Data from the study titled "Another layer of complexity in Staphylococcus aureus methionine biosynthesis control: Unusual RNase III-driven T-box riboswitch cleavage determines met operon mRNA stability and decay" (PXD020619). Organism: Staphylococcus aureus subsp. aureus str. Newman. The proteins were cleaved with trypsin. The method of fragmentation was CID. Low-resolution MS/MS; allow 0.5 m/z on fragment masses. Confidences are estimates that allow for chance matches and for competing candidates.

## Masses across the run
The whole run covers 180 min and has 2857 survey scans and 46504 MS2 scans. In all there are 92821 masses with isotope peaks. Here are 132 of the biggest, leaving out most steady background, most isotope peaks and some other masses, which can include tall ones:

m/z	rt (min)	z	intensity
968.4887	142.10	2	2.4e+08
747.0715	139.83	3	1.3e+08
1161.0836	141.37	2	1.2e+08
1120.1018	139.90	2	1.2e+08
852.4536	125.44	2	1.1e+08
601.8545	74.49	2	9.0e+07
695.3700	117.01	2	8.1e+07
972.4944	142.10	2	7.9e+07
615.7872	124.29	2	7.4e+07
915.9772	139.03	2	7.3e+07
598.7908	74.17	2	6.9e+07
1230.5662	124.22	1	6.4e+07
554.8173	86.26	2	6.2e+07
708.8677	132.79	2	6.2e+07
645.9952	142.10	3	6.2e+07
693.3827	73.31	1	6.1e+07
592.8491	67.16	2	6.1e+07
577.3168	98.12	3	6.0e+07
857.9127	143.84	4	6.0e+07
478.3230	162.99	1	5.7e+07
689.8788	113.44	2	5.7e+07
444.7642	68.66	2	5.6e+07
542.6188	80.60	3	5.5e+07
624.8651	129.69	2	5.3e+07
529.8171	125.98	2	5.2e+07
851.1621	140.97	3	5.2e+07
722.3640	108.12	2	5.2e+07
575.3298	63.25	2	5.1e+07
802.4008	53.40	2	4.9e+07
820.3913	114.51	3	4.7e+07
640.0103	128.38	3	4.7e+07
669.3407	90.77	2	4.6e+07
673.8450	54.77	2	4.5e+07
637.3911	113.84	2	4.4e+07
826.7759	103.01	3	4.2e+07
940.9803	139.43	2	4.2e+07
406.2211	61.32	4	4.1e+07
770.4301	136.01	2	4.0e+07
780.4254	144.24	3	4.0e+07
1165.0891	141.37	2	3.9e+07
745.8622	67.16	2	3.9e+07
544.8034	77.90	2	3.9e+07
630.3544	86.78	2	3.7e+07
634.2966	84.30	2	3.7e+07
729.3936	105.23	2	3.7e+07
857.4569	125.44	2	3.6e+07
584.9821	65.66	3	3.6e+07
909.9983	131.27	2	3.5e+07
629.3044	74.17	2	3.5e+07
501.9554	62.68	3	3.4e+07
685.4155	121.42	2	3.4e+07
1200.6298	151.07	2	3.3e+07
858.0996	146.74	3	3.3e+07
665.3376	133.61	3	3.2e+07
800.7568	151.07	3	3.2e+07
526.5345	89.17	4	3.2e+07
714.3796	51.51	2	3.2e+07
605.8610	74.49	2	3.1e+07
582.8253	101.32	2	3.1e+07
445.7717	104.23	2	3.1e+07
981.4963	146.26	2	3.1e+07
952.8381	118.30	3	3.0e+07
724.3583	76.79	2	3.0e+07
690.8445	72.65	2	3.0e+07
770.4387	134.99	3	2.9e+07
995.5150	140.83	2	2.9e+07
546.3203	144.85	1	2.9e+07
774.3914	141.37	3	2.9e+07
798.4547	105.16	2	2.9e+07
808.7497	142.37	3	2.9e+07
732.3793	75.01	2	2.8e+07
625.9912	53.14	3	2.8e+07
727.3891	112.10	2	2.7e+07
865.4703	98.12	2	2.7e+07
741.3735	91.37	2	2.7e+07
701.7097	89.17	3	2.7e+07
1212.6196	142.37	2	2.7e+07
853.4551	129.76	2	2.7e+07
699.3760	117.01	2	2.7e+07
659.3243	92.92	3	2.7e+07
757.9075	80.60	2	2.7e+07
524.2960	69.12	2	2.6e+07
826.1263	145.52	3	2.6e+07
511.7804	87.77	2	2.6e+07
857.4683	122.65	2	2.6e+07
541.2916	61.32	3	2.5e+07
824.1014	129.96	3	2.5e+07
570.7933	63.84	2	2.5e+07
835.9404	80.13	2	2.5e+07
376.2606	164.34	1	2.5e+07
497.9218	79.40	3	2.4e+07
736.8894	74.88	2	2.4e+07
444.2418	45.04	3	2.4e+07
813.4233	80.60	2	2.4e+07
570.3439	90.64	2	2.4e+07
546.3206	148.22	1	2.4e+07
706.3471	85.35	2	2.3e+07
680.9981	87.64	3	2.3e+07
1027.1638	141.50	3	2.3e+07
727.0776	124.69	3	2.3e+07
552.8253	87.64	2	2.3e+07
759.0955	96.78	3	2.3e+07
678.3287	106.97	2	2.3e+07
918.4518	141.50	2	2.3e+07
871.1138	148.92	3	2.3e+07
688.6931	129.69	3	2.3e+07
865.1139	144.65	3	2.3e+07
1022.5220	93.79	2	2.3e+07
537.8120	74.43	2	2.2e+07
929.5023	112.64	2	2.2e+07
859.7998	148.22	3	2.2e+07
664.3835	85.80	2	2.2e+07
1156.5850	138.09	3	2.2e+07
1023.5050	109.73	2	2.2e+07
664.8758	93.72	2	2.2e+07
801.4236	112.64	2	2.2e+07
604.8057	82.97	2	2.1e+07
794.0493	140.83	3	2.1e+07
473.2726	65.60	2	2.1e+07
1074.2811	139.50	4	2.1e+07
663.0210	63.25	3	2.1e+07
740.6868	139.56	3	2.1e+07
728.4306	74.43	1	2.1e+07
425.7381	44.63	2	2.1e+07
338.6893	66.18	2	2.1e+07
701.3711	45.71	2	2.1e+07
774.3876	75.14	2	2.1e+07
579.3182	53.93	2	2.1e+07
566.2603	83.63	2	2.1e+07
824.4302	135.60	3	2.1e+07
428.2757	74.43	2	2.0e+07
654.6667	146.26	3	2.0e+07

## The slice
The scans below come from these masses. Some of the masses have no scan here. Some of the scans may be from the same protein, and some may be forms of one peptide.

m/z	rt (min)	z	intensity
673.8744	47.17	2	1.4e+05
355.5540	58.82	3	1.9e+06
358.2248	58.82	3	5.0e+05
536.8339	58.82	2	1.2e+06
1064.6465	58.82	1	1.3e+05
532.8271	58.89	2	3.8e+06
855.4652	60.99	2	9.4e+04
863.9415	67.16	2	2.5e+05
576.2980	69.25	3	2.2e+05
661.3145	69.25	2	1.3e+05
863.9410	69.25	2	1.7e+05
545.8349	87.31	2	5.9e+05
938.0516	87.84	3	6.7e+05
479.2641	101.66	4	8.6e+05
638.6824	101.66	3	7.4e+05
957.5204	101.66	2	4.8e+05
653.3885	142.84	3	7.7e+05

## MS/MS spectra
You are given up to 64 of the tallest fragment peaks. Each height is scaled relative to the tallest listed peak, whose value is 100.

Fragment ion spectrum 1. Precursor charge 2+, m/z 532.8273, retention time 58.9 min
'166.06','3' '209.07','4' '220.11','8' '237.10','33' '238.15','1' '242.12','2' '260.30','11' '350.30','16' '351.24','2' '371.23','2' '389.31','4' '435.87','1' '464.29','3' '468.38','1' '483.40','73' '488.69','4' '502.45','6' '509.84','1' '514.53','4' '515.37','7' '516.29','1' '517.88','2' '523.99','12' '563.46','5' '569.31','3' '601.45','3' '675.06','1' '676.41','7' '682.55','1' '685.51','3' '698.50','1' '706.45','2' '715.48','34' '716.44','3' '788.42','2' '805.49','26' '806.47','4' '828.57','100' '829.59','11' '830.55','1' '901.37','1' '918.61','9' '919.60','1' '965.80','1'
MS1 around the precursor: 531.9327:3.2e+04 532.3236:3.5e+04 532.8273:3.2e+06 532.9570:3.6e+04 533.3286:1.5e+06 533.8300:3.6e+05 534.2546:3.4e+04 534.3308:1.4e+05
Peak labels: y(2)+ (260.30); y(3)+ (389.31); y(4)+ (502.45); y(5)+ (601.45); y(6)+ (715.48); y(7)+ (828.57); y(8)++ (483.40); b(2)+ (237.10); b(3)+ (350.30); b(4)+ (464.29); b(5)+ (563.46); b(6)+ (676.41); b(7)+ (805.49); b(8)+ (918.61); y(3)-H2O+ (371.23); a(2)+ (209.07); parent-H2O++ (523.99); b(3)+ M+1 (351.24); y(6)+ M+1 (716.44); b(7)+ M+1 (806.47); y(7)+ M+1 (829.59); b(8)+ M+1 (919.60)
Match: VHINVIEIK 99%
Source protein: Small ribosomal subunit protein uS3 (rpsC, A6QJ86)

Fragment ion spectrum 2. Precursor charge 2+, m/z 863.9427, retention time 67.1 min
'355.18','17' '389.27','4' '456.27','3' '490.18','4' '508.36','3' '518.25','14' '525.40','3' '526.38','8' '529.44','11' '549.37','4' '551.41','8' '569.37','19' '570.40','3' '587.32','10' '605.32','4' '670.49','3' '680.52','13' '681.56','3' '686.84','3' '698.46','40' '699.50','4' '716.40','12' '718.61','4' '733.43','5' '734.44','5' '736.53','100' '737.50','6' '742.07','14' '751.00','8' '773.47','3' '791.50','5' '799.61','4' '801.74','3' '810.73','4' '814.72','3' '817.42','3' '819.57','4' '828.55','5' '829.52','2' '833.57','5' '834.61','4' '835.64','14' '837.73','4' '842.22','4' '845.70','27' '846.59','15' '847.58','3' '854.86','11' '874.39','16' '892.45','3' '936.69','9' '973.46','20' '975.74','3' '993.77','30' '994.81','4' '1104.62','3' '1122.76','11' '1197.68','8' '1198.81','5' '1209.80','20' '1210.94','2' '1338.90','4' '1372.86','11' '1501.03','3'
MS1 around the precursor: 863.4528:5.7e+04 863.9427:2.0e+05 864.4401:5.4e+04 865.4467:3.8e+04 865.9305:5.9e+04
Peak labels: y(3)+ (389.27); y(4)+ (526.38); y(6)+ (736.53); y(7)+ (835.64); y(8)+ (936.69); y(9)+ (993.77); y(10)+ (1122.76); y(11)+ (1209.80); y(12)+ (1372.86); y(13)+ (1501.03); y(13)++ (751.00); b(3)+ (355.18); b(4)+ (518.25); b(5)+ (605.32); b(6)+ (734.44); b(7)+ (791.50); b(8)+ (892.45); y(4)-H2O+ (508.36); y(6)-H2O+ (718.61); y(9)-H2O+ (975.74); y(13)-H2O++ (742.07); b(5)-H2O+ (587.32); b(6)-H2O+ (716.40); b(7)-H2O+ (773.47); b(8)-H2O+ (874.39); b(9)-H2O+ (973.46); parent-H2O++ (854.86); y(6)+ M+1 (737.50); y(9)+ M+1 (994.81); y(11)+ M+1 (1210.94)
Match: [Delta:H(2)C(2)]-AEQYSEGTVPLHTLR 85%
Source protein: Small ribosomal subunit protein uS3 (rpsC, A6QJ86)

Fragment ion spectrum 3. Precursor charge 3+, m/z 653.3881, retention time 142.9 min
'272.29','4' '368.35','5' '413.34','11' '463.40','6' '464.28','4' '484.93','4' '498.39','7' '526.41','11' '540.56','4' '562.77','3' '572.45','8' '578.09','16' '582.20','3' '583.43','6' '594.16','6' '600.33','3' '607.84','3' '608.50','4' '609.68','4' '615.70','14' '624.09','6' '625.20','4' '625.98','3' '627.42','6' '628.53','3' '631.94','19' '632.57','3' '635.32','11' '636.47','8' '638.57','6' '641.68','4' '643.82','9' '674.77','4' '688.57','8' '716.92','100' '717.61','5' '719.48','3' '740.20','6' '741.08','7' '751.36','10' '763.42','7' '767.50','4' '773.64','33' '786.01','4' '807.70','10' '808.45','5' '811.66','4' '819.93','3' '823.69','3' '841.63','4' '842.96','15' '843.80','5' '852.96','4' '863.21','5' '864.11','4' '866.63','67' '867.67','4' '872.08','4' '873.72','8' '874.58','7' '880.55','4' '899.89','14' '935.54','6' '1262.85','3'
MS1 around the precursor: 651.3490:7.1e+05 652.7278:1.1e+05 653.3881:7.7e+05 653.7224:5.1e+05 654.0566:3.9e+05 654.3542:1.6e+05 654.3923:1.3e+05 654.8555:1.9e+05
Peak labels: y(6)+ (638.57); y(7)+ (751.36); y(9)+ (935.54); y(12)+ (1262.85); y(12)++ (631.94); y(13)++ (688.57); y(14)++ (716.92); y(15)++ (773.64); y(16)++ (866.63); y(16)+++ (578.09); y(17)+++ (615.70); b(3)+ (413.34); b(4)+ (526.41)
Match: LLWLGIPDDAIIGALHIK 99%
Source protein: Glyoxalase (NWMN_1105, A0A0H3K8B1)

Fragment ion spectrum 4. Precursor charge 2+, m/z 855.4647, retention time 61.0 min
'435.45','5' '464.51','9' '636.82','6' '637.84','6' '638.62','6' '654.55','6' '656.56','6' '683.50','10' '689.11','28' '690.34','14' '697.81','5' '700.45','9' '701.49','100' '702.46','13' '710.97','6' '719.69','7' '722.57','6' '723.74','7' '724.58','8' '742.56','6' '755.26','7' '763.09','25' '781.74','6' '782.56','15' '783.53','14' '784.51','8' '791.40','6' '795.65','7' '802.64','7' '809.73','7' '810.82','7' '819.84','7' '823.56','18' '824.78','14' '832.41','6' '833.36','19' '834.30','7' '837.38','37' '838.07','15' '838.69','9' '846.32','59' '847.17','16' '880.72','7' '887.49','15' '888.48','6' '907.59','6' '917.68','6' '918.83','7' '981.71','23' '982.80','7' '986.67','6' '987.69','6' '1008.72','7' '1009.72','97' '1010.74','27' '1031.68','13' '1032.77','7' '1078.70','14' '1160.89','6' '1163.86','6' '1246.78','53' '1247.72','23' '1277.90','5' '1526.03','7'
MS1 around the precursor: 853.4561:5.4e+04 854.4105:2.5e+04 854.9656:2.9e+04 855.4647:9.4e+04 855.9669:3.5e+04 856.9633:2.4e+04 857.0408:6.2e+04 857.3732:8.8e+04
Peak labels: y(6)+ (701.49); y(8)+ (887.49); y(9)+ (986.67); y(11)+ (1246.78); y(13)++ (742.56); b(4)+ (464.51); b(6)+ (724.58); b(7)+ (823.56); b(8)+ (880.72); b(9)+ (1009.72); b(11)+ (1163.86); b(12)+ (1277.90); b(14)+ (1526.03); y(6)-H2O+ (683.50); a(7)+ (795.65); a(9)+ (981.71); a(10)+ (1078.70); parent-H2O++ (846.32); y(6)+ M+1 (702.46); y(8)+ M+1 (888.48); b(9)+ M+1 (1010.74); y(11)+ M+1 (1247.72)
Match: IIAR[Label:13C(6)15N(4)]PYVGEPGNFTR[Label:13C(6)15N(4)] 99%
Source protein: Phosphopentomutase (deoB, A6QDC3)

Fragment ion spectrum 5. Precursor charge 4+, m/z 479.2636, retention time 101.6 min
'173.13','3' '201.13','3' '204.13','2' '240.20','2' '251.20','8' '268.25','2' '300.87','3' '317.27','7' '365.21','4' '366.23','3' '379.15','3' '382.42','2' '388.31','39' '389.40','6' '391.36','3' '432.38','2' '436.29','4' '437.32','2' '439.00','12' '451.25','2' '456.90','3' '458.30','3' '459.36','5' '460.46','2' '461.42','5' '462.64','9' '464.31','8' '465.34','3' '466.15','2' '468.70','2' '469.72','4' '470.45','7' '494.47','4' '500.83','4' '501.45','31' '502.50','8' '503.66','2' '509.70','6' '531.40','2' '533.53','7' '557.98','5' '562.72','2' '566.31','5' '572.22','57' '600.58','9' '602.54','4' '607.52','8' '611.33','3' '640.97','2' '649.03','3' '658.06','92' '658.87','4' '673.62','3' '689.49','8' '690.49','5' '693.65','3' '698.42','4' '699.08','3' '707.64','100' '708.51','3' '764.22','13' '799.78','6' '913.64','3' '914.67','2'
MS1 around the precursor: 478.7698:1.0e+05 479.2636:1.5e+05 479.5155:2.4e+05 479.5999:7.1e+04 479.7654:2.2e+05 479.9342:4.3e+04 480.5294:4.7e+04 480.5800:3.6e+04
Peak labels: y(2)+ (204.13); y(3)+ (317.27); y(4)+ (388.31); y(5)+ (501.45); y(5)++ (251.20); y(16)+++ (572.22); b(2)+ (201.13); b(5)+ (566.31); b(12)++ (658.06); b(12)+++ (439.00); b(13)++ (707.64); b(14)++ (764.22); a(2)+ (173.13); b(11)++ or y(6)+ (600.58); y(4)+ M+1 (389.40); y(5)+ M+1 (502.50)
Match: TVLDHLKDGGYDVIAIGK 99%
Source protein: Phosphopentomutase (deoB, A6QDC3)

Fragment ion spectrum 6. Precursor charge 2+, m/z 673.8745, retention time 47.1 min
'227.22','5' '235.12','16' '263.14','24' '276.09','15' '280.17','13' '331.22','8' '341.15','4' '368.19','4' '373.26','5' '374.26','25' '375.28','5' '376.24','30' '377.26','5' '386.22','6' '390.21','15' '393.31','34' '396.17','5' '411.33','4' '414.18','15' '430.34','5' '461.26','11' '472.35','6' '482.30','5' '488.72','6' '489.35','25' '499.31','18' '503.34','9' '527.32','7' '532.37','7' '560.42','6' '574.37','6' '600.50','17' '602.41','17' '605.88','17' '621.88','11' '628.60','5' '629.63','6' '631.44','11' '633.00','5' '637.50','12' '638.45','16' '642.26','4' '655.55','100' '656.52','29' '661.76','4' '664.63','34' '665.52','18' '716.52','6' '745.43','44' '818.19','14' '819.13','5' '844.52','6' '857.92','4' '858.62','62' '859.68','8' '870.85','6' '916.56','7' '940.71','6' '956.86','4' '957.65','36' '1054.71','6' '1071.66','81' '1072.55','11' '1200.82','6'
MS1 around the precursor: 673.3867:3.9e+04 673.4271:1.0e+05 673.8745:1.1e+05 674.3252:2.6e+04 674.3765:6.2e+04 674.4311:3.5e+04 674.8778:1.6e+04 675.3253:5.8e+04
Peak labels: y(4)+ (503.34); y(5)+ (631.44); y(6)+ (745.43); y(7)+ (858.62); y(9)+ (1071.66); y(10)++ (600.50); b(4)+ (489.35); b(5)+ (602.41); b(6)+ (716.52); b(7)+ (844.52); b(10)+ (1200.82); b(4)-NH3+ (472.35); a(4)+ (461.26); y(2)+ or b(2)+ (276.09); y(3)+ or b(3)+ (390.21); y(8)+ or b(8)+ (957.65); parent-H2O++ (664.63); y(7)+ M+1 (859.68); y(9)+ M+1 (1072.55)
Match: FKNVINQINEK 50%; alternatively FKNVINQLNEK 50%
The sequence fits with Ile and with Leu.
Source protein: Bacterial luciferase family protein (NWMN_1525, A0A0H3K8V4)

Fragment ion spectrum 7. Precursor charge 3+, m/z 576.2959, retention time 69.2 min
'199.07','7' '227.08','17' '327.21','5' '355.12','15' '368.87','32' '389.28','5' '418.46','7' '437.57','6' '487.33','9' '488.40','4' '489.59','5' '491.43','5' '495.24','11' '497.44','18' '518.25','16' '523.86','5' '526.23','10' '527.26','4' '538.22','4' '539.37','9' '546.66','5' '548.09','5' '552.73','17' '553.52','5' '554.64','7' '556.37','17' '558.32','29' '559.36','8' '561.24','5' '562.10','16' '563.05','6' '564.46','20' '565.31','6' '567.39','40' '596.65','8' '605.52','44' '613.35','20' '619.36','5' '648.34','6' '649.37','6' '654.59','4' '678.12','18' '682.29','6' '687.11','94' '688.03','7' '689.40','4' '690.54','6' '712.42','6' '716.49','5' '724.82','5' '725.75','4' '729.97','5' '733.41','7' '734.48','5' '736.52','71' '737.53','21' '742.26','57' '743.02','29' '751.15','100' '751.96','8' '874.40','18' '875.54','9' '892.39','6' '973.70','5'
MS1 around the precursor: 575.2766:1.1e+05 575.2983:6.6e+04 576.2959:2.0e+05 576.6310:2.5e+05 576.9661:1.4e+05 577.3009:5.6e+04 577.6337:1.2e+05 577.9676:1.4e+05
Same neutral mass as scan 2, at another charge, but 2 min later. Shared peaks include that scan's b(3)+, b(4)+, b(8)+, y(3)+, y(4)+, y(6)+ and y(13)++.
Peak labels: y(3)+ (389.28); y(4)+ (526.23); y(6)+ (736.52); y(6)++ (368.87); y(7)++ (418.46); y(9)++ (497.44); y(10)++ (562.10); y(11)++ (605.52); y(12)++ (687.11); y(13)++ (751.15); b(2)+ (227.08); b(3)+ (355.12); b(4)+ (518.25); b(8)+ (892.39); b(8)-H2O+ (874.40); b(9)-H2O++ (487.33); a(2)+ (199.07); a(3)+ (327.21); y(4)+ M+1 (527.26); y(6)+ M+1 (737.53); b(8)-H2O+ M+1 (875.54)
Match: [Delta:H(2)C(2)]-AEQYSEGTVPLHTLR 85%
Source protein: Small ribosomal subunit protein uS3 (rpsC, A6QJ86)

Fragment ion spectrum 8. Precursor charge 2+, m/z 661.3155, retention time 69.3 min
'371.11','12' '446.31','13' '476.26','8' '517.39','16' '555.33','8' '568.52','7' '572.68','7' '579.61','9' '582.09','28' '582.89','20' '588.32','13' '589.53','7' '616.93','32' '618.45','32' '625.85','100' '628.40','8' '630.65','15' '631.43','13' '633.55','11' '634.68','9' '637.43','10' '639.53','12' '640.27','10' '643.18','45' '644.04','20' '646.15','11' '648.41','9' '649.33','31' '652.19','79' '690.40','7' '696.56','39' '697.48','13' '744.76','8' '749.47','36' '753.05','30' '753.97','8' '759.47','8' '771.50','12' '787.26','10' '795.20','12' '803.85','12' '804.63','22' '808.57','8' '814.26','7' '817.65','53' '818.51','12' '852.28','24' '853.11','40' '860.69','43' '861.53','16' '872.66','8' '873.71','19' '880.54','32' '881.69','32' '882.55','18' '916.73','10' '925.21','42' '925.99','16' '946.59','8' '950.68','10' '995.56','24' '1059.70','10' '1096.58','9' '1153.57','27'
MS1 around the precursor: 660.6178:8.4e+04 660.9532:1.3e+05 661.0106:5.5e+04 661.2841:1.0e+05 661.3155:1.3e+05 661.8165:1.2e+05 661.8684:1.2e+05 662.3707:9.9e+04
Peak labels: y(4)+ (446.31); y(5)+ (517.39); y(6)+ (618.45); y(7)+ (749.47); y(8)+ (880.54); y(9)+ (995.56); y(10)+ (1096.58); y(11)+ (1153.57); y(12)++ (625.85); y(11)-H2O++ (568.52); b(6)-H2O+ (555.33); parent-H2O++ (652.19)
Match: APGTDMMTASALR 99%
Source protein: Bacterial luciferase family protein (NWMN_1525, A0A0H3K8V4)

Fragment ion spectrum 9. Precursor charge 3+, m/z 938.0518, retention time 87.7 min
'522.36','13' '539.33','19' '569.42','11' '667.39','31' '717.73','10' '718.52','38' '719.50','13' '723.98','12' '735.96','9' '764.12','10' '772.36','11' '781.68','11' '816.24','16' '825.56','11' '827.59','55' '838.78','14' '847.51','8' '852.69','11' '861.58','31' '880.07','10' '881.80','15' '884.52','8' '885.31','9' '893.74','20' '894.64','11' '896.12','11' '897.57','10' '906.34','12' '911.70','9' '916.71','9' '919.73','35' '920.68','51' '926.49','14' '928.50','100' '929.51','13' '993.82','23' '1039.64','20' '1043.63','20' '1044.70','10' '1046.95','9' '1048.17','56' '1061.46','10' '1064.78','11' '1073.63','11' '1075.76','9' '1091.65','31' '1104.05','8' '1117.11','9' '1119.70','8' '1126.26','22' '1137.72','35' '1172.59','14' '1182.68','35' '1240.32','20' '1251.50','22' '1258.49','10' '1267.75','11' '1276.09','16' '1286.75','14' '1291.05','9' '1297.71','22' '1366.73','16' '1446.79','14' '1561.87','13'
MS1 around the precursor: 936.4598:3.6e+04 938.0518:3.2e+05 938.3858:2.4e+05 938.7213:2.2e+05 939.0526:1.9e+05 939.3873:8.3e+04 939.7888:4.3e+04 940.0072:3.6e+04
Peak labels: y(4)+ (539.33); y(5)+ (667.39); y(6)+ (827.59); y(7)+ (928.50); y(8)+ (1091.65); y(9)+ (1251.50); y(10)+ (1366.73); y(11)++ (764.12); y(13)++ (885.31); y(16)++ (1048.17); y(17)++ (1126.26); y(18)++ (1182.68); y(19)++ (1240.32); y(20)++ (1297.71); b(6)+ (718.52); b(9)+ (1043.63); b(10)+ (1172.59); b(11)+ (1286.75); b(12)+ (1446.79); b(12)++ (723.98); b(13)+ (1561.87); b(13)++ (781.68); b(14)++ (861.58); b(16)++ (993.82); b(18)++ (1137.72); b(20)++ (1276.09); b(9)++ or y(4)-NH3+ (522.36); b(17)++ or y(8)-H2O+ (1073.63); b(6)+ M+1 (719.50); y(7)+ M+1 (929.51); b(9)+ M+1 (1044.70)
Match: FADDLRPLDENC[Carbamidomethyl]DC[Carbamidomethyl]YTC[Carbamidomethyl]QNYSR 99%
Source protein: Queuine tRNA-ribosyltransferase (tgt, A6QHI1)

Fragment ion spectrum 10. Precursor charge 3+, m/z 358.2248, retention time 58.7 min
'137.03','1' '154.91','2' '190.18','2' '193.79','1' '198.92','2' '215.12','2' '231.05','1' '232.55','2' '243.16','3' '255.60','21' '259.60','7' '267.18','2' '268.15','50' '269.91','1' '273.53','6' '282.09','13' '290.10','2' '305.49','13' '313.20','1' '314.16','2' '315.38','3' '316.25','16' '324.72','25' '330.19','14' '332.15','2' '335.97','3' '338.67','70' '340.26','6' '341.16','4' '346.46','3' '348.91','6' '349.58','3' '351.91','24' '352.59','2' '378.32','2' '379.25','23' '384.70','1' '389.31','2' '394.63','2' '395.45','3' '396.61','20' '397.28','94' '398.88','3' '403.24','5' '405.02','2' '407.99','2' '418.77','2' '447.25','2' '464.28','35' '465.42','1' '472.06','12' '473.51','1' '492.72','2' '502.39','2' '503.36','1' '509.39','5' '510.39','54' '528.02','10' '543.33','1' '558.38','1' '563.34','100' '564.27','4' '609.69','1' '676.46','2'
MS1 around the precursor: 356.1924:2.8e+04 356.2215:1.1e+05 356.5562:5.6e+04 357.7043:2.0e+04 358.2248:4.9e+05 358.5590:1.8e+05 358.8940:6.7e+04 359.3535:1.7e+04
Relative to scan 1, this peptide measures about 8.01 Da heavier. Shared peaks include scan 1's b(4)+ and b(5)+. Shifted by that mass: that scan's y(2)+ to 268.15, y(3)+ to 397.28, y(4)+ to 510.39.
Peak labels: y(2)+ (268.15); y(3)+ (397.28); y(4)+ (510.39); y(4)++ (255.60); y(5)++ (305.49); b(4)+ (464.28); b(5)+ (563.34); b(5)++ (282.09); b(6)++ (338.67); b(7)++ (403.24); y(3)-H2O+ (379.25); b(4)-NH3+ (447.25); b(6)-NH3++ or b(6)-H2O++ (330.19); b(4)+ M+1 (465.42); b(5)+ M+1 (564.27)
Match: VHINVIEIK[Label:13C(6)15N(2)] 99%
Source protein: Small ribosomal subunit protein uS3 (rpsC, A6QJ86)

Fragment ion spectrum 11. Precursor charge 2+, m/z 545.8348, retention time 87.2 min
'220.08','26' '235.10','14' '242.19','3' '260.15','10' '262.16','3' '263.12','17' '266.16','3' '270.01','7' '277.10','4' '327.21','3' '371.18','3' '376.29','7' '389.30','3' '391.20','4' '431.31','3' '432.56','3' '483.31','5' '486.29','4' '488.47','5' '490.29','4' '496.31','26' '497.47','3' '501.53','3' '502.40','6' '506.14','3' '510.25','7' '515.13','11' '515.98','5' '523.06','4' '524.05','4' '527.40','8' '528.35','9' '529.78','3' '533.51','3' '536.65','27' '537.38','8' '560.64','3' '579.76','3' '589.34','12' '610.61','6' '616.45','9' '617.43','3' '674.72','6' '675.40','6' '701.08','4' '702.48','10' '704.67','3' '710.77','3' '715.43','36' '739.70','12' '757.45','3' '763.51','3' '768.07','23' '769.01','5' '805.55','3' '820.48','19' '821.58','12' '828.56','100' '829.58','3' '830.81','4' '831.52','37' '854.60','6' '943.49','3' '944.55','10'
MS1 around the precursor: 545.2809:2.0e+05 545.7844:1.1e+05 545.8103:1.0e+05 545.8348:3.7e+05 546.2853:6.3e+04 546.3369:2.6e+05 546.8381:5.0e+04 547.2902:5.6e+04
Compared with scan 1, the neutral mass is about 26.01 Da heavier. The peaks in common include scan 1's y(2)+, y(3)+, y(4)+, y(6)+, y(7)+ and y(8)++. Moved by the same mass: scan 1's b(2)+ to 263.12, b(3)+ to 376.29, b(4)+ to 490.29, b(5)+ to 589.34, b(6)+ to 702.48.
Peak labels: y(2)+ (260.15); y(3)+ (389.30); y(4)+ (502.40); y(6)+ (715.43); y(7)+ (828.56); y(8)++ (483.31); b(2)+ (263.12); b(3)+ (376.29); b(4)+ (490.29); b(5)+ (589.34); b(6)+ (702.48); b(7)+ (831.52); b(8)+ (944.55); y(2)-H2O+ (242.19); y(3)-H2O+ (371.18); a(2)+ (235.10); parent-H2O++ (536.65); y(7)+ M+1 (829.58)
Match: [Delta:H(2)C(2)]-VHINVIEIK 85%
Source protein: Small ribosomal subunit protein uS3 (rpsC, A6QJ86)

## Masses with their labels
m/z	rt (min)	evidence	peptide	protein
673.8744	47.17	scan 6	FKNVINQINEK (I or L uncertain)	Bacterial luciferase family protein (A0A0H3K8V4)
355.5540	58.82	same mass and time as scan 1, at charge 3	VHINVIEIK	rpsC
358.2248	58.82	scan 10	VHINVIEIK[Label:13C(6)15N(2)]	rpsC
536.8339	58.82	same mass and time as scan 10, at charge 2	VHINVIEIK[Label:13C(6)15N(2)]	rpsC
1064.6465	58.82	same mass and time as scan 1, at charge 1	VHINVIEIK	rpsC
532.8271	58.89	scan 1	VHINVIEIK	rpsC
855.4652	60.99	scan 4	IIAR[Label:13C(6)15N(4)]PYVGEPGNFTR[Label:13C(6)15N(4)]	deoB
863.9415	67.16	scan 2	[Delta:H(2)C(2)]-AEQYSEGTVPLHTLR	rpsC
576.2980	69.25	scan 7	[Delta:H(2)C(2)]-AEQYSEGTVPLHTLR	rpsC
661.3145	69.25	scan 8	APGTDMMTASALR	Bacterial luciferase family protein (A0A0H3K8V4)
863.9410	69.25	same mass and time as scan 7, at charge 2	[Delta:H(2)C(2)]-AEQYSEGTVPLHTLR	rpsC
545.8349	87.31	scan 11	[Delta:H(2)C(2)]-VHINVIEIK	rpsC
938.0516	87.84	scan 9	FADDLRPLDENC[Carbamidomethyl]DC[Carbamidomethyl]YTC[Carbamidomethyl]QNYSR	tgt
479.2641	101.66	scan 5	TVLDHLKDGGYDVIAIGK	deoB
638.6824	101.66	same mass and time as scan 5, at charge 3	TVLDHLKDGGYDVIAIGK	deoB
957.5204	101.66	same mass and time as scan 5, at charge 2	TVLDHLKDGGYDVIAIGK	deoB
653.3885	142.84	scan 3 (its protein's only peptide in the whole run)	LLWLGIPDDAIIGALHIK	Glyoxalase (A0A0H3K8B1) (rests on one peptide)

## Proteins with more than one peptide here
- Scans 1, 2, 7, 10 and 11: 2 peptides of Small ribosomal subunit protein uS3 (rpsC, A6QJ86). These scans cover residues 98-106 and 164-178 of its 217 residues.
- Scans 4 and 5: 2 peptides of Phosphopentomutase (deoB, A6QDC3). These scans cover residues 194-208 and 223-240 of its 392 residues.
- Scans 6 and 8: 2 peptides of Bacterial luciferase family protein (NWMN_1525, A0A0H3K8V4). These scans cover residues 110-122 and 324-334 of its 337 residues.